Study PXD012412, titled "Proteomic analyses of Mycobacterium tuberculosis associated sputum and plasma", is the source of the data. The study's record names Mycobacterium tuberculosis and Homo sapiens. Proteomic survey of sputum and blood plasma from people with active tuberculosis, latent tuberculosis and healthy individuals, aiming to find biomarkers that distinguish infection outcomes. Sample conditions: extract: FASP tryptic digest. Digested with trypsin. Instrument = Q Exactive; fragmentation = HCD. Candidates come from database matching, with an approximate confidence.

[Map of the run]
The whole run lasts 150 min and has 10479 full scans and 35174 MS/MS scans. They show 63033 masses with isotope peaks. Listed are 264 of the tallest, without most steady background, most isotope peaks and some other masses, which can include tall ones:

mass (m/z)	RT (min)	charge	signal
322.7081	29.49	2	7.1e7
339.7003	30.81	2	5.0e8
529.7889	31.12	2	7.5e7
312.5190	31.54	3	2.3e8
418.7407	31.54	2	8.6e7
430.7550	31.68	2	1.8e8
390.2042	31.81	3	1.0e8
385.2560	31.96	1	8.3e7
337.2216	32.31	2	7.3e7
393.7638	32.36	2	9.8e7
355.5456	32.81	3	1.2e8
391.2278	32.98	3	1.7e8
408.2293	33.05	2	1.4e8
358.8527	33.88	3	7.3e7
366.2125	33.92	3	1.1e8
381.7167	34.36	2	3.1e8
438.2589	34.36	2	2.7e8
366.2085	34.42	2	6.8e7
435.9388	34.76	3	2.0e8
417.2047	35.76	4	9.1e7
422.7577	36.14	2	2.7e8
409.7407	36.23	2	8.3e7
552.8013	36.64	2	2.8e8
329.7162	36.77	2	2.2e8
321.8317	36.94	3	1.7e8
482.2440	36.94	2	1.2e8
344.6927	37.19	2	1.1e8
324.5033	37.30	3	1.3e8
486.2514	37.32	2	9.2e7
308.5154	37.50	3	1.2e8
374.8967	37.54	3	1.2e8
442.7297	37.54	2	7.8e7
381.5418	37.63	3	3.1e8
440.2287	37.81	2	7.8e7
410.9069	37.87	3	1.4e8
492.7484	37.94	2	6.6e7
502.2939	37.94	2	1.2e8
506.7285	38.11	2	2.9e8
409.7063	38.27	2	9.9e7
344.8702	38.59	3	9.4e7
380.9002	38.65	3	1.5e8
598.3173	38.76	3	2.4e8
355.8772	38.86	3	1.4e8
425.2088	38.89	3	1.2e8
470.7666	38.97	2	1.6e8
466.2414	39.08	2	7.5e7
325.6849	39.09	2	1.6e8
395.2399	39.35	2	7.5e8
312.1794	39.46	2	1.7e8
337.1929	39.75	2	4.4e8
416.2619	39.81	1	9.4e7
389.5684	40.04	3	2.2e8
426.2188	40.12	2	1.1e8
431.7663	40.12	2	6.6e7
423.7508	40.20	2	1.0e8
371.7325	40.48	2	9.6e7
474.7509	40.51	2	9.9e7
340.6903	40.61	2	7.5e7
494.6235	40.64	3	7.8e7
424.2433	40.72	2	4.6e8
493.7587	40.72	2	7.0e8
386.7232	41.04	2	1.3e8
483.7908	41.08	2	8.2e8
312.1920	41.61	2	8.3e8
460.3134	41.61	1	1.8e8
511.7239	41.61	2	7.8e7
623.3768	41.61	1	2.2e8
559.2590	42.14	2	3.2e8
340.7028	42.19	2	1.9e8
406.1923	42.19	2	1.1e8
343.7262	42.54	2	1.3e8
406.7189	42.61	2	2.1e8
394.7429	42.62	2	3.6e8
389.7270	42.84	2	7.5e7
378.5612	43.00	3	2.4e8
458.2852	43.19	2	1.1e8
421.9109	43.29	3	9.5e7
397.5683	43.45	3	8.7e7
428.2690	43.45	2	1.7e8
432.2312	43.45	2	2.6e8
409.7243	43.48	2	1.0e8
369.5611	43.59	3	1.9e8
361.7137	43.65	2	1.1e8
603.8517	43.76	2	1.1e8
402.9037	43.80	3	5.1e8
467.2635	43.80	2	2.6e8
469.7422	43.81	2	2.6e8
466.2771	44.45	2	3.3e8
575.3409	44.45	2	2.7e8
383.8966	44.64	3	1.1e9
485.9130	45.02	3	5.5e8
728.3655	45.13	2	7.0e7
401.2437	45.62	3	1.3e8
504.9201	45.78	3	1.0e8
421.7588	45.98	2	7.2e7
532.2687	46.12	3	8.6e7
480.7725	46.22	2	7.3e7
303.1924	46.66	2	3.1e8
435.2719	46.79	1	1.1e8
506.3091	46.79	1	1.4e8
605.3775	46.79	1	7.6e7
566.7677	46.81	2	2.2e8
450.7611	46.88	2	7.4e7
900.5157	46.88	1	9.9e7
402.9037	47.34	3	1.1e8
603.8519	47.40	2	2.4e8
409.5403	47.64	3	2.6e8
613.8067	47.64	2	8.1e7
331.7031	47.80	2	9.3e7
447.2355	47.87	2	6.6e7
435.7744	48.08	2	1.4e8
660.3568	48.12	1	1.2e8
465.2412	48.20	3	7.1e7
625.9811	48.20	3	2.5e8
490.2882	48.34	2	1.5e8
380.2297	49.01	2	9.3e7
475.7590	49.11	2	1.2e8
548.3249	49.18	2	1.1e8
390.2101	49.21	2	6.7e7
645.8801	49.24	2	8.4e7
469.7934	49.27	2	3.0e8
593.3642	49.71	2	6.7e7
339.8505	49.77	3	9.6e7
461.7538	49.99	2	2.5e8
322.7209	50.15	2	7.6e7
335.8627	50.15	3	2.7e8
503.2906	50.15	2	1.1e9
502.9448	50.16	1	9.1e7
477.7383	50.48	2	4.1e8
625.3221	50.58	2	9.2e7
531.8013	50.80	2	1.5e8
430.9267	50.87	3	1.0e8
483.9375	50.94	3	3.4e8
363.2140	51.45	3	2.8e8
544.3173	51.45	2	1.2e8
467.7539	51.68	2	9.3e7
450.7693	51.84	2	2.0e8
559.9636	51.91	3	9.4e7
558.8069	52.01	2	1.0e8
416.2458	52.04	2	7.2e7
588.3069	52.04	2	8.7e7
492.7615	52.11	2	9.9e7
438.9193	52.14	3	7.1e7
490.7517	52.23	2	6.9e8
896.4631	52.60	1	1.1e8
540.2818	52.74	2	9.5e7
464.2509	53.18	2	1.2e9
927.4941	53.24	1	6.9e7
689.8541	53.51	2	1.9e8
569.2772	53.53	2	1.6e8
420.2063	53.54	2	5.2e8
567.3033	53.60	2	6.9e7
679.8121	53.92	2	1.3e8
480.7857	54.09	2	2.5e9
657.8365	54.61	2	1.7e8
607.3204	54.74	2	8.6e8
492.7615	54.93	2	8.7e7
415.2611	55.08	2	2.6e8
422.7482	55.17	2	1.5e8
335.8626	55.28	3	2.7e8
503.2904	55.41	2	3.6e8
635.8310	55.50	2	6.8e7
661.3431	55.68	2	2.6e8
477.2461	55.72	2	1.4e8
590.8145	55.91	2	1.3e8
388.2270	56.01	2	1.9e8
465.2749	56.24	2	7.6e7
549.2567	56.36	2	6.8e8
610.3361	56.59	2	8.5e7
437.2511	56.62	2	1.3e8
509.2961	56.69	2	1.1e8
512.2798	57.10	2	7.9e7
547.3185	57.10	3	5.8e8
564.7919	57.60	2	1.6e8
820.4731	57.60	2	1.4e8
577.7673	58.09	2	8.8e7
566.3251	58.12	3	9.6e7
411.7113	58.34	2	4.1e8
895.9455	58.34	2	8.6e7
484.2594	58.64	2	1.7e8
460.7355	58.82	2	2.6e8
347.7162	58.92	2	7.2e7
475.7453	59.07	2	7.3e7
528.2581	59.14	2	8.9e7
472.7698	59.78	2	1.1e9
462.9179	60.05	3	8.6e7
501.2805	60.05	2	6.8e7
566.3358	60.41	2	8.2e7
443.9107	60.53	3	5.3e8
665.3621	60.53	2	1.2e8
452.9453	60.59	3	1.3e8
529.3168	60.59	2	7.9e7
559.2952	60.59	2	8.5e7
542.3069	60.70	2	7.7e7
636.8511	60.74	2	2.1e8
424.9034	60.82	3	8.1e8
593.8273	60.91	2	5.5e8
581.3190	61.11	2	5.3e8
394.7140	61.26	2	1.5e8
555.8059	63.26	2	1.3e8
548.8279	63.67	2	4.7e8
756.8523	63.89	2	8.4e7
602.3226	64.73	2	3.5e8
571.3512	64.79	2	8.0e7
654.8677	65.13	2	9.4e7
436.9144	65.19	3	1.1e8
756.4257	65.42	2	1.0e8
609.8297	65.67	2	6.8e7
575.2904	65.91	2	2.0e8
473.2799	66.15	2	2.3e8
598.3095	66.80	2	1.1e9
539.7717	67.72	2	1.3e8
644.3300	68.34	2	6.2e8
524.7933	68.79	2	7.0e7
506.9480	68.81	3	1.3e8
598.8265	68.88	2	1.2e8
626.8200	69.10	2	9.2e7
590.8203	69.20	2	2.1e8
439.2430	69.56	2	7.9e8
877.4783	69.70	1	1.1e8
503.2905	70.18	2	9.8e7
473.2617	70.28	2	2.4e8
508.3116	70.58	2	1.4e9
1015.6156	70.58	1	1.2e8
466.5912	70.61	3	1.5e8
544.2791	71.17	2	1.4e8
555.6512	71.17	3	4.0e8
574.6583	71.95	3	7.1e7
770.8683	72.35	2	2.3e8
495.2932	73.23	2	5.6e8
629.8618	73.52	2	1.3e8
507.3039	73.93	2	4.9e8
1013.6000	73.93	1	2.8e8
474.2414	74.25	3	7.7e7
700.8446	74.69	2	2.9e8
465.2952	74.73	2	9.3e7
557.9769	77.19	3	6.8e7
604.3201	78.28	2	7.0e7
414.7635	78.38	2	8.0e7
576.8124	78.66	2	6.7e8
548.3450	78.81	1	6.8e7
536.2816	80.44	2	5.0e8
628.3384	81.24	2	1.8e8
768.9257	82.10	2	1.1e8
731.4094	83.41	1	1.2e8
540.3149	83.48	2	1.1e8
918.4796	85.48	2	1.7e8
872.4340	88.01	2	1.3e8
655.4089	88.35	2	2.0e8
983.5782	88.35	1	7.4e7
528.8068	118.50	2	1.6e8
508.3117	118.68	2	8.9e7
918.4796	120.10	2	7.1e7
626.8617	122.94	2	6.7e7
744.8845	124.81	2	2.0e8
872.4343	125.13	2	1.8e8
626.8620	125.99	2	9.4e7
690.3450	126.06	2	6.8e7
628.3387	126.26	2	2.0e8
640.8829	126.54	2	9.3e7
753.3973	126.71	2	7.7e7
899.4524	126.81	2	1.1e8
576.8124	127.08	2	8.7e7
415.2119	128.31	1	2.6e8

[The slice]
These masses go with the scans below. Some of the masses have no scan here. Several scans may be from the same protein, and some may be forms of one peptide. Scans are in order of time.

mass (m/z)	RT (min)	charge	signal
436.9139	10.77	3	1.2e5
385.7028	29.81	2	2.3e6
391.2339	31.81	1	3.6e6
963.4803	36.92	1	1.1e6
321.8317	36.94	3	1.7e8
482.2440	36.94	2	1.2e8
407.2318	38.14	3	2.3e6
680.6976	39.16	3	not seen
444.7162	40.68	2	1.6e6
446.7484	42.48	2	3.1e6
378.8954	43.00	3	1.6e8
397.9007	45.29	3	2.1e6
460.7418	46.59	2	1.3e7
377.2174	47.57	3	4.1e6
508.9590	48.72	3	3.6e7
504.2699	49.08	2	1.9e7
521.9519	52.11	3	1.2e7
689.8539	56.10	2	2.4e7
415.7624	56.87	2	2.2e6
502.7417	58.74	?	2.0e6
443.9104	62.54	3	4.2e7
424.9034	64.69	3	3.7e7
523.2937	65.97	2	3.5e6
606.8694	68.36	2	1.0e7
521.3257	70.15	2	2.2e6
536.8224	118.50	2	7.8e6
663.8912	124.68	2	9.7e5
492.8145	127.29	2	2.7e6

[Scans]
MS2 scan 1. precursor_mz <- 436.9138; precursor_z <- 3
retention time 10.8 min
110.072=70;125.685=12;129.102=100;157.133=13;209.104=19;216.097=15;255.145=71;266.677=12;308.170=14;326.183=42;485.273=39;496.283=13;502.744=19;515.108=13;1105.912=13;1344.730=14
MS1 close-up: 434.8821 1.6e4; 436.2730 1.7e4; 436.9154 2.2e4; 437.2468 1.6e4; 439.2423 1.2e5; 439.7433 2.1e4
Peptide matches:
1. KTSLFLGPSMAR as its M+1 isotope (prob. 55%)
Marked peaks: y9²⁺ at 496.283

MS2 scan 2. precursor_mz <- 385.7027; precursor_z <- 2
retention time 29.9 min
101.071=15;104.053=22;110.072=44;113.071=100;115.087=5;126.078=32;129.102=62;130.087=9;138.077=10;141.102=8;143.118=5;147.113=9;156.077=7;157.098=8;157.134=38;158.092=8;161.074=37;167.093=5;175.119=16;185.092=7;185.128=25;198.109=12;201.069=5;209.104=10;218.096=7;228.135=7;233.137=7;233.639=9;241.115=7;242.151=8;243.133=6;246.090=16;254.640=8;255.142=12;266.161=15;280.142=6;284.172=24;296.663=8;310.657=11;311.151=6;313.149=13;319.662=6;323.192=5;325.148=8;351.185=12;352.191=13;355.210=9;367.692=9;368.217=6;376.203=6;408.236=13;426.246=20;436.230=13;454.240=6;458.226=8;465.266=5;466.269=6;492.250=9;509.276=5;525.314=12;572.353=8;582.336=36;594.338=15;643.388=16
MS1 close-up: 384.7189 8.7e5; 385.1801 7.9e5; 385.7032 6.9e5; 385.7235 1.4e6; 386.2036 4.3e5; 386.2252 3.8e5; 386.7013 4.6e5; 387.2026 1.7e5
Peptide matches:
1. (cam)-MGVAAHK (prob. 85%)
Marked peaks: Imm-M at 104.053, Imm-H at 110.072, y1-H2O at 129.102, y1-NH3 at 130.087, y1 at 147.113, a1 at 161.074, a2 at 218.096, internal-GVA at 228.135, internal-VAA at 242.151, b2 at 246.090, y2-H2O at 266.161, internal-AAH at 280.142, y2 at 284.172, y3 at 355.210, y4-H2O at 408.236, y4 at 426.246, y5 at 525.314, y6 at 582.336

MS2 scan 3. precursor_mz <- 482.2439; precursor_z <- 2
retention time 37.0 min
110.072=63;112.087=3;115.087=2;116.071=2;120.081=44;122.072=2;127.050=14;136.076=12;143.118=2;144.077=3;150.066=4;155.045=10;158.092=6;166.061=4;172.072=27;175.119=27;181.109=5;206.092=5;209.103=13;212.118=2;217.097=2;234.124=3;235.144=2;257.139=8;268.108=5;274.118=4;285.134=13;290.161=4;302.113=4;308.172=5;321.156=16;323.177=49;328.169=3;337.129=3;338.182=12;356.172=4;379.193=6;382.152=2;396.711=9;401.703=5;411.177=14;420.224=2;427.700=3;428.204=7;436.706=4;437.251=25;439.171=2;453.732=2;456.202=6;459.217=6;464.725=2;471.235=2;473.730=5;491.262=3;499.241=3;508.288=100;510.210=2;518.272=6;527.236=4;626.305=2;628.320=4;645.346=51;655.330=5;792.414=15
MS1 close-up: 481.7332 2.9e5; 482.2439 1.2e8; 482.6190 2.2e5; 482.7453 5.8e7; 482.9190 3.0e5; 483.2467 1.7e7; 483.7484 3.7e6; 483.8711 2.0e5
Peptide matches:
1. GNFHAVYR (prob. 99%)
Marked peaks: Imm-H at 110.072, Imm-R-NH3 at 112.087, Imm-F at 120.081, Imm-Y at 136.076, a2 at 144.077, b2-NH3 at 155.045, y1-NH3 at 158.092, b2 at 172.072, y1 at 175.119, internal-HA-CO at 181.109, internal-HA at 209.103, internal-FH-CO at 257.139, internal-FH at 285.134, b3-NH3 at 302.113, internal-HAV at 308.172, y2-NH3 at 321.156, y5²⁺ at 323.177, y2 at 338.182, internal-FHA at 356.172, y6²⁺ at 396.711, y3-NH3 at 420.224, a4 at 428.204, y3 at 437.251, b4-NH3 at 439.171, y7²⁺ at 453.732, b4 at 456.202, internal-HAVY at 471.235, precursor-NH3²⁺ at 473.730, y4-NH3 at 491.262, a5 at 499.241, y4 at 508.288, b5-NH3 at 510.210, b5 at 527.236, b6 at 626.305, y5-NH3 at 628.320, y5 at 645.346, y6 at 792.414

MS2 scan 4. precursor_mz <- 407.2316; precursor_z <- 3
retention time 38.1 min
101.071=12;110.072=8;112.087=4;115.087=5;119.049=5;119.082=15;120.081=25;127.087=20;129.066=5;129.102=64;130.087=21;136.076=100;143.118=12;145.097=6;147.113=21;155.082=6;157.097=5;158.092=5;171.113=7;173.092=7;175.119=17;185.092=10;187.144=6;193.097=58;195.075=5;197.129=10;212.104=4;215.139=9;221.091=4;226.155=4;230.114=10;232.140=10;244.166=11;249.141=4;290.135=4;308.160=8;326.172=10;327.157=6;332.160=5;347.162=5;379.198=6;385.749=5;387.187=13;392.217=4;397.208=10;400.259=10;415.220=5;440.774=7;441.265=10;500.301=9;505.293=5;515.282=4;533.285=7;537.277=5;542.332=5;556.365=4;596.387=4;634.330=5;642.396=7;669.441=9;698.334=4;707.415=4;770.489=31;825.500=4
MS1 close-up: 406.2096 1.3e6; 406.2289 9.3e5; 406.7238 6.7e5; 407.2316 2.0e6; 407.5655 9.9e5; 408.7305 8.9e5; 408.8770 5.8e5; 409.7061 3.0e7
Peptide matches:
1. GYTQTLRPGVK (prob. 99%)
Marked peaks: Imm-Q at 101.071, Imm-R-NH3 at 112.087, y1-H2O at 129.102, y1-NH3 at 130.087, Imm-Y at 136.076, y1 at 147.113, a2 at 193.097, b2 at 221.091, y7²⁺ at 385.749, y4 at 400.259, y8-H2O²⁺ at 440.774, y8-NH3²⁺ at 441.265, y9²⁺ at 500.301, y6 at 669.441, y7 at 770.489

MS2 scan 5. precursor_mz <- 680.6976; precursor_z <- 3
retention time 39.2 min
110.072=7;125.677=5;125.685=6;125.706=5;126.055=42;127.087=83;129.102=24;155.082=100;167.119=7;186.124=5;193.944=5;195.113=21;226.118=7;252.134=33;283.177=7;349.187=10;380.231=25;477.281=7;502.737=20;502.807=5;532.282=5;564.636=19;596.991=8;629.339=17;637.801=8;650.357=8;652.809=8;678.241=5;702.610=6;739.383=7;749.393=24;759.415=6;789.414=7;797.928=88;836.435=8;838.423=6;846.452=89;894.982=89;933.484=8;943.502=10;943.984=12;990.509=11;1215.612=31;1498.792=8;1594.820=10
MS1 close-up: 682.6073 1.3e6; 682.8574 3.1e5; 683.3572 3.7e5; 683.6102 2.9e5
Peptide matches:
1. YSLIKGNFHAVYRDDLK as its M+1 isotope (prob. 55%)
Marked peaks: Imm-H at 110.072, y1-H2O at 129.102, b7-NH3 at 759.415, y15²⁺ at 894.982

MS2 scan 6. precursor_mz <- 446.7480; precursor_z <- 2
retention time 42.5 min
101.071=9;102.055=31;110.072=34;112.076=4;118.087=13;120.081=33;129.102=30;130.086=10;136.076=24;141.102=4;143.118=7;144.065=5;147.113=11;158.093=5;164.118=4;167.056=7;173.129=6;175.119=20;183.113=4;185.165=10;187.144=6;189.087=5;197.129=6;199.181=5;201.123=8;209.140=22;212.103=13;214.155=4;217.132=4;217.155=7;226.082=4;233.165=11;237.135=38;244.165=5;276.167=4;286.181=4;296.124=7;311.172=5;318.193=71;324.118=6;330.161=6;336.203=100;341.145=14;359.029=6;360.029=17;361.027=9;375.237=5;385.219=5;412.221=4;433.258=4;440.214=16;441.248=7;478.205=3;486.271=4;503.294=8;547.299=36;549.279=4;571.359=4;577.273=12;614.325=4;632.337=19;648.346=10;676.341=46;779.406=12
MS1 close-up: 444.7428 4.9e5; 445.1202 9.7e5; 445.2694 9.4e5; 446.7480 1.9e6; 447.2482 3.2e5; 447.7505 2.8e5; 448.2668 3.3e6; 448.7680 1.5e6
Peptide matches:
1. HVVPNEVV (prob. 98%)
Marked peaks: Imm-E at 102.055, Imm-H at 110.072, y1 at 118.087, internal-VP at 197.129, a2 at 209.140, internal-PN at 212.103, b4²⁺ at 217.132, y2 at 217.155, b2 at 237.135, internal-VPN at 311.172, b3-H2O at 318.193, b6-NH3²⁺ at 330.161, b3 at 336.203, internal-PNE at 341.145, b4 at 433.258, internal-VPNE at 440.214, b5 at 547.299, a6 at 648.346, b6 at 676.341

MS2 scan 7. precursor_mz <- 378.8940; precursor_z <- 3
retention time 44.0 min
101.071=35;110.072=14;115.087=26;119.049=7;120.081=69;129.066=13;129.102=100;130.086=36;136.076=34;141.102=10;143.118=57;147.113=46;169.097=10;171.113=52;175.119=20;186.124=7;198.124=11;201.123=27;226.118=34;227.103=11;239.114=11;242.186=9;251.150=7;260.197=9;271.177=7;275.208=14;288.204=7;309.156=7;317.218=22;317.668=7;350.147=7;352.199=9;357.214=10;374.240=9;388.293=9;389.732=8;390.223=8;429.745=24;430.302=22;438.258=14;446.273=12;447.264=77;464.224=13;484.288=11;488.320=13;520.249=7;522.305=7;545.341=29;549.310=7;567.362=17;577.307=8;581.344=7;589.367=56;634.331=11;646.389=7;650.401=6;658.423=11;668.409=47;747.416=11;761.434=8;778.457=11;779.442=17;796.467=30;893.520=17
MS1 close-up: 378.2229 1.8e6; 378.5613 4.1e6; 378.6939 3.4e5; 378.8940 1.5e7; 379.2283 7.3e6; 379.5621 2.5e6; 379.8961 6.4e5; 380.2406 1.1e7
Peptide matches:
1. LGAPQTHLGLK (prob. 99%)
Marked peaks: Imm-Q at 101.071, Imm-H at 110.072, y1-H2O at 129.102, y1-NH3 at 130.086, a2 at 143.118, y1 at 147.113, b2 at 171.113, internal-GAP at 226.118, y2-H2O at 242.186, y2 at 260.197, y3 at 317.218, internal-THL at 352.199, y7-H2O²⁺ at 389.732, y7-NH3²⁺ at 390.223, y4 at 430.302, y8-H2O²⁺ at 438.258, y8²⁺ at 447.264, internal-PQTH at 464.224, y5 at 567.362, internal-PQTHL at 577.307, internal-PQTHLG at 634.331, y6-H2O at 650.401, y6 at 668.409, y7-H2O at 778.457, y7-NH3 at 779.442, y7 at 796.467, y8 at 893.520

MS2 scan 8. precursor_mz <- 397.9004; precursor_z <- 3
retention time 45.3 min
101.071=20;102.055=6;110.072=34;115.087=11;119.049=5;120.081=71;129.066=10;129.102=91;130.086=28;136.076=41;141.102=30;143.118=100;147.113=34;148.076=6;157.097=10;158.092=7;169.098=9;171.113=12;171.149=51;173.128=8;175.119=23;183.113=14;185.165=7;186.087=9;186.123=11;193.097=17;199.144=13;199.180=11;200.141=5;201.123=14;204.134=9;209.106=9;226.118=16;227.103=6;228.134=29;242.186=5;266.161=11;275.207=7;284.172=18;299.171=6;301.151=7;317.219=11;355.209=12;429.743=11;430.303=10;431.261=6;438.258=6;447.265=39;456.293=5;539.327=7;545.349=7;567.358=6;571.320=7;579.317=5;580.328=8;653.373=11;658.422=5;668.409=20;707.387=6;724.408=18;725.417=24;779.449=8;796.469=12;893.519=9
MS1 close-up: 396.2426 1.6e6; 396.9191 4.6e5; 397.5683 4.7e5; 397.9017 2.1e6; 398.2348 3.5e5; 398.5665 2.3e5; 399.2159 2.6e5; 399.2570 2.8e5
Relative to scan 7, this peptide measures about 57.02 Da heavier. Recurring here: scan 7's y1, y3, y4, y5, y6, y7, y8 and y8²⁺. Shifted by that mass: scan 7's b2 to 228.134.
Peptide matches:
1. (cam)-LGAPQTHLGLK (prob. 80%)
Marked peaks: Imm-Q at 101.071, Imm-H at 110.072, y1-H2O at 129.102, y1-NH3 at 130.086, a1 at 143.118, y1 at 147.113, b1 at 171.113, a2 at 200.141, internal-GAP at 226.118, b2 at 228.134, y2-H2O at 242.186, b3 at 299.171, y3 at 317.219, y4 at 430.303, y8-H2O²⁺ at 438.258, y8²⁺ at 447.265, y5 at 567.358, y6 at 668.409, y7 at 796.469, y8 at 893.519

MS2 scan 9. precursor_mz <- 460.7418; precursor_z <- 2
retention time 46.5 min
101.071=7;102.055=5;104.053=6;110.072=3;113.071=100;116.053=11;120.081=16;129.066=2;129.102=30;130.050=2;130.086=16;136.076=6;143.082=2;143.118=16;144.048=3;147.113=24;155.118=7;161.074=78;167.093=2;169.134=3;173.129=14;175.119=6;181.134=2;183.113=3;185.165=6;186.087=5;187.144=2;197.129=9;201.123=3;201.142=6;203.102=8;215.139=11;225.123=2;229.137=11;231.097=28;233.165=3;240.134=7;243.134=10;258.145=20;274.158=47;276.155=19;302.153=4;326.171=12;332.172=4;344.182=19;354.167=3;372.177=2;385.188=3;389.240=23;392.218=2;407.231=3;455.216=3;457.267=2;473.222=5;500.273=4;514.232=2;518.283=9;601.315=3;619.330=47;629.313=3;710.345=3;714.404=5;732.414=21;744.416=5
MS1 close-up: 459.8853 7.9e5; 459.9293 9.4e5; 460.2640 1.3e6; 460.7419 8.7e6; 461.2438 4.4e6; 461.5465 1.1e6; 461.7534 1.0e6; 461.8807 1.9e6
Peptide matches:
1. (cam)-MLTELEK (prob. 85%)
2. M(cam)LTELEK (prob. 5%)
Too few site-determining ions to place the modification firmly.
Marked peaks, taking the likeliest candidate: Imm-E at 102.055, Imm-M at 104.053, y1-H2O at 129.102, y1-NH3 at 130.086, y1 at 147.113, a1 at 161.074, internal-LT-CO at 187.144, internal-LT-H2O at 197.129, internal-TE-CO at 203.102, internal-LT at 215.139, internal-EL-H2O at 225.123, internal-TE at 231.097, internal-EL at 243.134, y2-H2O at 258.145, a2 at 274.158, y2 at 276.155, b2 at 302.153, internal-LTE-H2O at 326.171, internal-LTE at 344.182, internal-ELE-H2O at 354.167, internal-ELE at 372.177, b3-H2O at 385.188, y3 at 389.240, internal-LTEL at 457.267, internal-TELE at 473.222, y4-H2O at 500.273, b4-H2O at 514.232, y4 at 518.283, y5-H2O at 601.315, y5 at 619.330, y6-H2O at 714.404, y6 at 732.414

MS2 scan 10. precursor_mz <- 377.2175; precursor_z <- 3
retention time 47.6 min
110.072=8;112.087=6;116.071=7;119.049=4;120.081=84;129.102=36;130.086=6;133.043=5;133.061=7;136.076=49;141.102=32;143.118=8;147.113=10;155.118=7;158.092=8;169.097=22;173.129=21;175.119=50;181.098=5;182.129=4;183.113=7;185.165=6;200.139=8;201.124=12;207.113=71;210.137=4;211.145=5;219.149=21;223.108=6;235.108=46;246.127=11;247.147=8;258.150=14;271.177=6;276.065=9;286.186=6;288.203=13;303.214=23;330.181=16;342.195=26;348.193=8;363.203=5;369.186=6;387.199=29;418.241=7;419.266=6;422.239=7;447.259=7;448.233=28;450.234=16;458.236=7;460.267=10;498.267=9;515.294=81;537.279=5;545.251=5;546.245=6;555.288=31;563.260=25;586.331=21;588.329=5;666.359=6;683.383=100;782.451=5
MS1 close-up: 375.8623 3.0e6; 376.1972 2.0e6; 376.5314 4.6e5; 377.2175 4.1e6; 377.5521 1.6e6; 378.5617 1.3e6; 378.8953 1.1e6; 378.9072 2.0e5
Peptide matches:
1. LSFVPAPDRK (prob. 99%)
Marked peaks: Imm-R-NH3 at 112.087, Imm-F at 120.081, y1-H2O at 129.102, y1-NH3 at 130.086, internal-PA-CO at 141.102, y1 at 147.113, internal-PA at 169.097, a2 at 173.129, b2-H2O at 183.113, b2 at 201.124, internal-SF-CO at 207.113, internal-SF at 235.108, y4²⁺ at 258.150, y2-NH3 at 286.186, y2 at 303.214, b3-H2O at 330.181, y6²⁺ at 342.195, b3 at 348.193, internal-PDR at 369.186, y3 at 418.241, a4 at 419.266, b4 at 447.259, y4-NH3 at 498.267, y4 at 515.294, internal-PAPDR at 537.279, y5 at 586.331, y6-NH3 at 666.359, y6 at 683.383, y7 at 782.451

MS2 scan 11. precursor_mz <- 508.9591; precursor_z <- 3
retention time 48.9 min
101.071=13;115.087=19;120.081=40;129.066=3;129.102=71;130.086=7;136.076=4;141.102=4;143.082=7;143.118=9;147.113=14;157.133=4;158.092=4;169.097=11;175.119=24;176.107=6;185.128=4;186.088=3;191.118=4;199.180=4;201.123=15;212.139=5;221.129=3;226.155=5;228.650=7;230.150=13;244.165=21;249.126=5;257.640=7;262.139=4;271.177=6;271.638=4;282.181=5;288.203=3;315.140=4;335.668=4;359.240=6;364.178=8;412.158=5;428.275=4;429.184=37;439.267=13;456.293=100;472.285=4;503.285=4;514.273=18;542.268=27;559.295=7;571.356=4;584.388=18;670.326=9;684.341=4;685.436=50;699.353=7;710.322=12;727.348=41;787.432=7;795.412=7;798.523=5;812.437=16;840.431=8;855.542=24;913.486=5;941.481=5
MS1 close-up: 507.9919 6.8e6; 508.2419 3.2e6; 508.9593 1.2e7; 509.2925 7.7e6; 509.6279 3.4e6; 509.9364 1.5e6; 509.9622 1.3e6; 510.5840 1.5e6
Peptide matches: no confident match

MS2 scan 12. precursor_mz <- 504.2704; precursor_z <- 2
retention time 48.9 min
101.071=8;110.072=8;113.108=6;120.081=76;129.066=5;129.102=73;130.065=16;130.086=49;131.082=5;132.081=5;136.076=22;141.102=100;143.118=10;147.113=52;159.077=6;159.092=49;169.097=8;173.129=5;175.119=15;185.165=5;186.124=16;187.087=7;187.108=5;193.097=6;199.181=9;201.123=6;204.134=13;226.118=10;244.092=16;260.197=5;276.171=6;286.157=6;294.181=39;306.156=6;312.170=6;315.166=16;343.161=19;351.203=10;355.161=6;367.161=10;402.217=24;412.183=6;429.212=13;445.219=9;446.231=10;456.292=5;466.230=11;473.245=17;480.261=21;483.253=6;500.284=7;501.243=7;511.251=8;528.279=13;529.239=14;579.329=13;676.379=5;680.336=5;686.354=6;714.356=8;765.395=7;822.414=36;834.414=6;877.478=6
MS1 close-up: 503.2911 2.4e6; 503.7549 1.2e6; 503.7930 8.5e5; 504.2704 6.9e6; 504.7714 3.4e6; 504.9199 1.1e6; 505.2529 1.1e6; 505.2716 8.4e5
Peptide matches:
1. (cam)-KGADVWFK (prob. 60%)
2. K(cam)GADVWFK (prob. 15%)
Too few site-determining ions to place the modification firmly.
Marked peaks, taking the likeliest candidate: internal-GA-CO at 101.071, Imm-F at 120.081, internal-GA at 129.066, y1-H2O at 129.102, y1-NH3 at 130.086, y1 at 147.113, Imm-W at 159.092, b1 at 186.124, b2-NH3 at 226.118, internal-GAD at 244.092, y2-H2O at 276.171, internal-VW at 286.157, y2 at 294.181, internal-GADV at 343.161, b4-NH3 at 412.183, b4 at 429.212, y3 at 480.261, a5 at 500.284, b5-NH3 at 511.251, b5 at 528.279, y4 at 579.329, b6 at 714.356, y6 at 765.395, y7 at 822.414

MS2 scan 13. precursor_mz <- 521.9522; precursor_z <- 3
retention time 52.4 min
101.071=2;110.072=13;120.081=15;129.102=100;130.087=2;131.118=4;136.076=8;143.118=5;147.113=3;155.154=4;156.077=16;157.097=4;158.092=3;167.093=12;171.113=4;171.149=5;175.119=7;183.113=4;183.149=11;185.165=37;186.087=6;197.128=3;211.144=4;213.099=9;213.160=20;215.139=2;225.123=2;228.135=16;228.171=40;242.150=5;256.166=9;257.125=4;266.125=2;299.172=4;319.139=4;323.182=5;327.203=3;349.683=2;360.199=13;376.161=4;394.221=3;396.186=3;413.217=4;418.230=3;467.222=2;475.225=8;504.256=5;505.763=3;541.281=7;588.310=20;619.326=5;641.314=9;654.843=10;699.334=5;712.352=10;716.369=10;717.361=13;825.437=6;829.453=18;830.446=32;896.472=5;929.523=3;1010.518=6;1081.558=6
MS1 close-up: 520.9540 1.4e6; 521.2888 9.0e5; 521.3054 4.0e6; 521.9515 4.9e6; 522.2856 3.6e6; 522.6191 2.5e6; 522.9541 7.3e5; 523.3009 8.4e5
Peptide matches:
1. INVGGLNH(cam)EVLWR (prob. 25%)
2. INVGGLNHE(cam)VLWR (prob. 15%)
Too few site-determining ions to place the modification firmly.
Marked peaks, taking the likeliest candidate: Imm-H at 110.072, y1-NH3 at 158.092, y1 at 175.119, b2 at 228.135, b3 at 327.203, y10³⁺ at 413.217, y7²⁺ at 505.763, y10²⁺ at 619.326, y12-NH3²⁺ at 717.361, y6 at 896.472, y7 at 1010.518

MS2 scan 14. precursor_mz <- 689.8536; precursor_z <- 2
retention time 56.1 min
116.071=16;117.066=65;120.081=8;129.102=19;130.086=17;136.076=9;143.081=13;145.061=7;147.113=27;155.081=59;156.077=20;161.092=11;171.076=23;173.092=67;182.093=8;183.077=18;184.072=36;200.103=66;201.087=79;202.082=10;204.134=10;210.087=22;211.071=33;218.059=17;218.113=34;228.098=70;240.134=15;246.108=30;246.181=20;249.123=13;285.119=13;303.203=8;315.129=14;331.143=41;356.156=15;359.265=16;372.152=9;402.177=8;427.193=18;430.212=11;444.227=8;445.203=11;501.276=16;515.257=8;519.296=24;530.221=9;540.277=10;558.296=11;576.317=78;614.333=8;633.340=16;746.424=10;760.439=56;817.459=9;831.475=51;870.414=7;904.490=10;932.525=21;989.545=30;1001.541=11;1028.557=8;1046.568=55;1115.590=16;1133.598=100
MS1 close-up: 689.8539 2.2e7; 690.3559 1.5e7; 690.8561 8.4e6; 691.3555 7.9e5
Peptide matches:
1. (cam)-STSGGTAALGC(cam)LVK (prob. 80%)
Marked peaks: a1 at 117.066, y1-H2O at 129.102, y1-NH3 at 130.086, internal-AA at 143.081, b1 at 145.061, y1 at 147.113, internal-TA-H2O at 155.081, internal-TA at 173.092, internal-SGG-H2O at 184.072, internal-SGG at 202.082, internal-GC(cam) at 218.059, a2 at 218.113, b2-H2O at 228.098, b2 at 246.108, y2 at 246.181, b3-H2O at 315.129, internal-LGC(cam) at 331.143, y3 at 359.265, b4-H2O at 372.152, internal-ALGC(cam) at 402.177, internal-GC(cam)LV at 430.212, internal-LGC(cam)L at 444.227, y4 at 519.296, b6-H2O at 530.221, y12-H2O²⁺ at 558.296, y5 at 576.317, y7 at 760.439, y8 at 831.475, y9 at 932.525, y10 at 989.545, y11-H2O at 1028.557, y11 at 1046.568, y12-H2O at 1115.590, y12 at 1133.598

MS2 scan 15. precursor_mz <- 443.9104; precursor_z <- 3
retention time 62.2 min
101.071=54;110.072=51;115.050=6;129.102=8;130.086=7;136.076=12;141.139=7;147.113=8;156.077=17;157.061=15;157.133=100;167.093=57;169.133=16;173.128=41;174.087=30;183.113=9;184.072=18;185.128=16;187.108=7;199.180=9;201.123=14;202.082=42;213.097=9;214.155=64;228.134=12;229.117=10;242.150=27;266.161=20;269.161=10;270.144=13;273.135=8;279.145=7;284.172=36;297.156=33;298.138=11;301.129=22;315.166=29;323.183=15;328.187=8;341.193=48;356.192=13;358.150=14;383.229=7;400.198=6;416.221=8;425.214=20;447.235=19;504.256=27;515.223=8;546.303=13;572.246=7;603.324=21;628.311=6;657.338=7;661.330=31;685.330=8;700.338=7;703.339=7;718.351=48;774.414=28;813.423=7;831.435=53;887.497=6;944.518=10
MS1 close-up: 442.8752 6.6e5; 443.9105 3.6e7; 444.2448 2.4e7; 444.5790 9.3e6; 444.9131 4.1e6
Peptide matches:
1. ALNSIIDVYH(cam)K (prob. 50%)
2. ALNSIID(cam)VYHK (prob. 15%)
3. (cam)-ALNSIIDVYHK (prob. 5%)
Too few site-determining ions to place the modification firmly.
Marked peaks, taking the likeliest candidate: Imm-H at 110.072, y1-H2O at 129.102, y1-NH3 at 130.086, Imm-Y at 136.076, y1 at 147.113, a2 at 157.133, b2 at 185.128, internal-LNS-H2O at 297.156, internal-LNS at 315.166, y2-H2O at 323.183, internal-IDV at 328.187, y2 at 341.193, y6²⁺ at 416.221, y3 at 504.256, internal-DVYH(cam) at 572.246, y4 at 603.324, y5-H2O at 700.338, y5 at 718.351, y6-H2O at 813.423, y6 at 831.435, y7 at 944.518

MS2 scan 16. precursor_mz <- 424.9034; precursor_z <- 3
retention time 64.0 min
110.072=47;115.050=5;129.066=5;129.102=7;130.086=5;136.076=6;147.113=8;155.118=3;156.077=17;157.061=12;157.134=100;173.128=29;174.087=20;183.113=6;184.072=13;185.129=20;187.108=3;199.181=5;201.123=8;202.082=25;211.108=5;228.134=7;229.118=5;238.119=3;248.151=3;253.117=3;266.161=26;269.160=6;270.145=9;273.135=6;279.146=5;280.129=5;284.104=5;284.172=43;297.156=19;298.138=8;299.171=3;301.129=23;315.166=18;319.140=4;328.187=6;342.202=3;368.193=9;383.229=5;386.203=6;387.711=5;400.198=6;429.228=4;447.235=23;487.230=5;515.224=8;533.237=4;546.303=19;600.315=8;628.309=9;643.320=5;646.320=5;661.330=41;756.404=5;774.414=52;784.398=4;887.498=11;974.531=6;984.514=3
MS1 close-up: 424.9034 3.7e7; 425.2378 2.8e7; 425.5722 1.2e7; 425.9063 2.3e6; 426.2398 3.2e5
Peptide matches:
1. ALNSIIDVYHK (prob. 99%)
Marked peaks: Imm-H at 110.072, y1-H2O at 129.102, y1-NH3 at 130.086, Imm-Y at 136.076, y1 at 147.113, a2 at 157.134, internal-SI-CO at 173.128, internal-NS-CO at 174.087, internal-SI-H2O at 183.113, internal-NS-H2O at 184.072, b2 at 185.129, internal-SI at 201.123, internal-NS at 202.082, internal-LN at 228.134, internal-ID at 229.118, y2-H2O at 266.161, internal-YH-CO at 273.135, y2 at 284.172, internal-LNS-H2O at 297.156, b3 at 299.171, internal-YH at 301.129, internal-LNS at 315.166, internal-IDV at 328.187, internal-IID at 342.202, b4-H2O at 368.193, b4 at 386.203, y6²⁺ at 387.711, internal-VYH at 400.198, y3-H2O at 429.228, y3 at 447.235, internal-DVYH at 515.224, y4 at 546.303, y5-H2O at 643.320, y5 at 661.330, y6-H2O at 756.404, y6 at 774.414, y7 at 887.498, y8 at 974.531

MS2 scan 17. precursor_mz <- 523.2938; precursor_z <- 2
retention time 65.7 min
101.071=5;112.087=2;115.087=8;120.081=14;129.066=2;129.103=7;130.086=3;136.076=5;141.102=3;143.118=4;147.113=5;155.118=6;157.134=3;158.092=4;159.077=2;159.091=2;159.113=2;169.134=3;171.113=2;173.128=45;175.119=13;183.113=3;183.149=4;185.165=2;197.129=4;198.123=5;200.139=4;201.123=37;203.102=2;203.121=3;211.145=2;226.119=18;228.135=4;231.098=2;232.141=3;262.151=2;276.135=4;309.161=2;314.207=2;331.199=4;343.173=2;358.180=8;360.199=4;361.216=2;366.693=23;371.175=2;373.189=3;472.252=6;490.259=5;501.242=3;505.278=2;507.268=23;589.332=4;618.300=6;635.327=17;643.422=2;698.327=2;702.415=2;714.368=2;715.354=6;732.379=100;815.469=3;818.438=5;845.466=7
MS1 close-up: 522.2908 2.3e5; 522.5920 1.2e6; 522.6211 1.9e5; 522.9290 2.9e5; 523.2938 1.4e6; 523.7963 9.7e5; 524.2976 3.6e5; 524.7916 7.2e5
Peptide matches:
1. SLIPQFQGR (prob. 99%)
Marked peaks: Imm-Q at 101.071, Imm-R-NH3 at 112.087, Imm-F at 120.081, y1-NH3 at 158.092, a2 at 173.128, y1 at 175.119, b2-H2O at 183.113, internal-IP-CO at 183.149, internal-PQ-CO at 198.123, b2 at 201.123, internal-IP at 211.145, internal-PQ at 226.119, y2 at 232.141, internal-QF at 276.135, b3 at 314.207, y3-NH3 at 343.173, y6-NH3²⁺ at 358.180, y3 at 360.199, y6²⁺ at 366.693, internal-PQF at 373.189, internal-PQFQ at 501.242, y4 at 507.268, y5-NH3 at 618.300, y5 at 635.327, y6-NH3 at 715.354, y6 at 732.379, y7 at 845.466

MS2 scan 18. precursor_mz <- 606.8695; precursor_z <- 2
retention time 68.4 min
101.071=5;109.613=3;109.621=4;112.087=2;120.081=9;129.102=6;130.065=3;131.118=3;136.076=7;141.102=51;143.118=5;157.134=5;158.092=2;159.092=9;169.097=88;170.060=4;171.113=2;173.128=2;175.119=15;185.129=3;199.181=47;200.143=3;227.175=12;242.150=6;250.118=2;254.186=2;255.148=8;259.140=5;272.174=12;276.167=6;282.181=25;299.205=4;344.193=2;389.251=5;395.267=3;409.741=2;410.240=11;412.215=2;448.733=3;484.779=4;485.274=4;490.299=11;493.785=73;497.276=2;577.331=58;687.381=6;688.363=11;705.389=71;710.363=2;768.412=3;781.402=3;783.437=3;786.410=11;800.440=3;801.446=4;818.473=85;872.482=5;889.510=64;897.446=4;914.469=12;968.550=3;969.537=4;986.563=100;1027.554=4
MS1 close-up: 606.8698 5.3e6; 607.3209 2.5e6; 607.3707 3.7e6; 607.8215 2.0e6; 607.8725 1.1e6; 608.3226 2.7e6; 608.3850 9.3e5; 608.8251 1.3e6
Peptide matches:
1. LLPALQSTITR (prob. 99%)
Marked peaks: Imm-Q at 101.071, Imm-R-NH3 at 112.087, internal-PA-CO at 141.102, internal-AL-CO at 157.134, y1-NH3 at 158.092, internal-PA at 169.097, y1 at 175.119, internal-AL at 185.129, a2 at 199.181, b2 at 227.175, internal-LQ at 242.150, y2-NH3 at 259.140, y2 at 276.167, internal-LPA at 282.181, y6-H2O²⁺ at 344.193, y3 at 389.251, b4 at 395.267, y7²⁺ at 409.741, internal-PALQ at 410.240, y9-H2O²⁺ at 484.779, y9-NH3²⁺ at 485.274, y4 at 490.299, y9²⁺ at 493.785, y5 at 577.331, y6-H2O at 687.381, y6-NH3 at 688.363, y6 at 705.389, y7-NH3 at 801.446, y7 at 818.473, y8-NH3 at 872.482, y8 at 889.510, y9-H2O at 968.550, y9-NH3 at 969.537, y9 at 986.563

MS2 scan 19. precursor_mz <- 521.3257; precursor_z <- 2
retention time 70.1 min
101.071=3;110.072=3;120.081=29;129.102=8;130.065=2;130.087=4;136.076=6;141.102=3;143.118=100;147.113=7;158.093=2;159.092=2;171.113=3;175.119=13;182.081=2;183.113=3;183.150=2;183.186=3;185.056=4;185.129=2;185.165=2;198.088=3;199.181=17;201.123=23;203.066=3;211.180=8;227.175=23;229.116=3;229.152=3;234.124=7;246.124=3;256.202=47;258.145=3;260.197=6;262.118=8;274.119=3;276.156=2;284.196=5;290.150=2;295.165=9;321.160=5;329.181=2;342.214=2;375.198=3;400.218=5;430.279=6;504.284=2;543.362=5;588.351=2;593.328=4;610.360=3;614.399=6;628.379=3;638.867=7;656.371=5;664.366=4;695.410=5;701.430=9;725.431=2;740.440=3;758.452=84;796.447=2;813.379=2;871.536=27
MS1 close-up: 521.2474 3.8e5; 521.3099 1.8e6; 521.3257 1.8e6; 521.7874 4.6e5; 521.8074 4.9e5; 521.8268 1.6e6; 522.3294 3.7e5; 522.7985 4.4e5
Peptide matches:
1. (cam)-LLGSALALAR (prob. 85%)
Marked peaks: a1 at 143.118, y1-NH3 at 158.093, b1 at 171.113, y1 at 175.119, internal-AL at 185.129, a2 at 256.202, internal-LGS at 258.145, b2 at 284.196, internal-LGSA at 329.181, y3-NH3 at 342.214, y4 at 430.279, y5 at 543.362, y6 at 614.399, y7 at 701.430, y8-H2O at 740.440, y8 at 758.452, y9 at 871.536

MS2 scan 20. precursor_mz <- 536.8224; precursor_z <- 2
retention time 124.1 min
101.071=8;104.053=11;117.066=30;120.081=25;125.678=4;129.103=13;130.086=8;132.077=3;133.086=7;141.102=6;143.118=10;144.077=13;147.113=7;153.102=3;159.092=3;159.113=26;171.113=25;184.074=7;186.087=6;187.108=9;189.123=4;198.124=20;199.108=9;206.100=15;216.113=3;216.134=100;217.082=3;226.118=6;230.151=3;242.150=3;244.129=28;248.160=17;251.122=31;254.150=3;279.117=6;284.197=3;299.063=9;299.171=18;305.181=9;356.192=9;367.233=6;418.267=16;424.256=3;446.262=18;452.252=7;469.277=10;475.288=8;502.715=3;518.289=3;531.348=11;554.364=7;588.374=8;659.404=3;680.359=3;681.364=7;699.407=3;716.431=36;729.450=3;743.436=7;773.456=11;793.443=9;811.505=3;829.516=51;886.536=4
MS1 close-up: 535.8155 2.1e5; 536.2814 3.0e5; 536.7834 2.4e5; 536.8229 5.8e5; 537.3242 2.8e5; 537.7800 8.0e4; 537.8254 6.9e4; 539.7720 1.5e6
Peptide matches:
1. ATALGLNALTK (prob. 98%)
Marked peaks: y1-H2O at 129.103, y1-NH3 at 130.086, y1 at 147.113, a3 at 216.134, b3-H2O at 226.118, y2-H2O at 230.151, internal-ALG at 242.150, b3 at 244.129, y2 at 248.160, internal-LGL at 284.197, internal-LNA at 299.171, internal-GLNA at 356.192, y6 at 659.404, y7-NH3 at 699.407, y7 at 716.431, y8-H2O at 811.505, y8 at 829.516

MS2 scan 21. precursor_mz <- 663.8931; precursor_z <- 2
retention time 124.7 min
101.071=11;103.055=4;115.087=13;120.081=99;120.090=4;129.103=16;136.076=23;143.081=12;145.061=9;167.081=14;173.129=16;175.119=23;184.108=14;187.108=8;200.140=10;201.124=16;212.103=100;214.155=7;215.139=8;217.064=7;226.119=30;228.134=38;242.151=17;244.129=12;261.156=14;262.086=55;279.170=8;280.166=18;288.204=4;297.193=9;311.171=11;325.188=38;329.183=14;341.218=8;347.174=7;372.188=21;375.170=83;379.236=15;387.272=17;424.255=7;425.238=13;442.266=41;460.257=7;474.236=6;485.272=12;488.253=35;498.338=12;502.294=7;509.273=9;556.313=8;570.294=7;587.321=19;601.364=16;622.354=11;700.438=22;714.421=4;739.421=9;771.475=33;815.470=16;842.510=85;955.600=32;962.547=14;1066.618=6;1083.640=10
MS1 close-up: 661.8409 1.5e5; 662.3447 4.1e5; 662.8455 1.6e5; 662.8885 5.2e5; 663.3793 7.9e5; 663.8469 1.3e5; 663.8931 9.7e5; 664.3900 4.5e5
Peptide matches:
1. (carb)-TVQIAAVVDVIR (prob. 90%)
Marked peaks: Imm-Q at 101.071, b1 at 145.061, y1 at 175.119, b2-H2O at 226.119, internal-AAV at 242.151, b2 at 244.129, y2 at 288.204, internal-VQI at 341.218, b3 at 372.188, y3 at 387.272, b4 at 485.272, y4 at 502.294, b5 at 556.313, y5 at 601.364, y6 at 700.438, y7 at 771.475, y8 at 842.510, y9 at 955.600, y10-NH3 at 1066.618

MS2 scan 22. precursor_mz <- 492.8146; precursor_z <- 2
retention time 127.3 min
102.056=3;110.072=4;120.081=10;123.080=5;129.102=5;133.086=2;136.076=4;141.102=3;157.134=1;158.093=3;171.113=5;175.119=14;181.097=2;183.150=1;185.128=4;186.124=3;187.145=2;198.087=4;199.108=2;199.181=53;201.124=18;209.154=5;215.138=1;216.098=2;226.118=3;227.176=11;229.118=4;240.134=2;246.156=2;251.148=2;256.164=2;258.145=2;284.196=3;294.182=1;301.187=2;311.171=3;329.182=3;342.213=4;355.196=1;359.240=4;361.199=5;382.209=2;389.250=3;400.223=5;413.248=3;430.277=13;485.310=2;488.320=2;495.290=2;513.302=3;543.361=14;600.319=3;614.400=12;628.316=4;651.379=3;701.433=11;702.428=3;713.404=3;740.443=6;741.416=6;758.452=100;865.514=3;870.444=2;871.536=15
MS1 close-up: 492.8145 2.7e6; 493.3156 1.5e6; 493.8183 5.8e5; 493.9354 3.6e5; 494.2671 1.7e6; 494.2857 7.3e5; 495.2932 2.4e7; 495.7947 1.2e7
Compared with scan 19, the neutral mass is about 57.02 Da lighter. Shared peaks include scan 19's y1, y4, y5, y6, y7, y8 and y9. Moved by the same mass: that scan's b2 to 227.176.
Peptide matches:
1. LLGSALALAR (prob. 99%)
Marked peaks: internal-AL-CO at 157.134, y1-NH3 at 158.093, internal-LG at 171.113, y1 at 175.119, internal-AL at 185.128, internal-GSA-H2O at 198.087, a2 at 199.181, internal-GSA at 216.098, b2 at 227.176, internal-LGS-H2O at 240.134, y2 at 246.156, internal-ALA at 256.164, internal-LGS at 258.145, b3 at 284.196, internal-LGSA at 329.182, y3-NH3 at 342.213, y3 at 359.240, y4-NH3 at 413.248, y4 at 430.277, y5 at 543.361, y6 at 614.400, y7 at 701.433, y8-H2O at 740.443, y8 at 758.452, y9 at 871.536

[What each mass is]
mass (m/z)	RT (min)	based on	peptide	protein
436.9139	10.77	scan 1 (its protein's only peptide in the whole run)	KTSLFLGPSMAR as its M+1 isotope (uncertain)	MUC16, if the peptide is right (rests on one peptide)
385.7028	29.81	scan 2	(cam)-MGVAAHK	S100A8
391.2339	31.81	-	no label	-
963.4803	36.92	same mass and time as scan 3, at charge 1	GNFHAVYR	S100A8
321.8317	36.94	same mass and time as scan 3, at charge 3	GNFHAVYR	S100A8
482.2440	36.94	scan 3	GNFHAVYR	S100A8
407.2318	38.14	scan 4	GYTQTLRPGVK	VDAC3 (or a close relative)
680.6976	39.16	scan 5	YSLIKGNFHAVYRDDLK as its M+1 isotope (uncertain)	S100A8, if the peptide is right
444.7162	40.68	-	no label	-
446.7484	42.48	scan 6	HVVPNEVV	GSN
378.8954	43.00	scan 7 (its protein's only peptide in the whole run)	LGAPQTHLGLK	EFHD2 (or a close relative) (rests on one peptide)
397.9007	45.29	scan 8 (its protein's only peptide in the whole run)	(cam)-LGAPQTHLGLK (uncertain)	EFHD2 (or a close relative), if the peptide is right (rests on one peptide)
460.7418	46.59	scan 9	(cam)-MLTELEK (site uncertain)	S100A8
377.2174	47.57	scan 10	LSFVPAPDRK	PADI4
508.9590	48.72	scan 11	no label	-
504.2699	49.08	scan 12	(cam)-KGADVWFK (uncertain)	S100A8, if the peptide is right
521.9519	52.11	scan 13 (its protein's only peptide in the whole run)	INVGGLNH(cam)EVLWR (only a guess)	KCNB2, if the peptide is right (rests on one peptide)
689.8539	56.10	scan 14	(cam)-STSGGTAALGC(cam)LVK (uncertain)	Immunoglobulin gamma-1 heavy chain (P0DOX5) (or a close relative), if the peptide is right
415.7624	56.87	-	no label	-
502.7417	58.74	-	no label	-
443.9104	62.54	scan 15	ALNSIIDVYH(cam)K (uncertain)	S100A8, if the peptide is right
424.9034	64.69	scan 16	ALNSIIDVYHK	S100A8
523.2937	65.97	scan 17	SLIPQFQGR	ITGAL
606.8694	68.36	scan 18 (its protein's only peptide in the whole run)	LLPALQSTITR	ALDH3B1 (or a close relative) (rests on one peptide)
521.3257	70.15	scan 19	(cam)-LLGSALALAR	CYBB
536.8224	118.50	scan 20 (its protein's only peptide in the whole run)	ATALGLNALTK	SFXN1 (rests on one peptide)
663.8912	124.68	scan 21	(carb)-TVQIAAVVDVIR	PIP
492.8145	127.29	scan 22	LLGSALALAR	CYBB

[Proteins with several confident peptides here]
- Scans 2, 3, 9 and 16: 4 peptides of Protein S100-A8 (S100A8, P05109). These scans cover residues 1-18, 24-31 and 78-84 of its 93 residues. Scans 5, 12 and 15 may belong here too.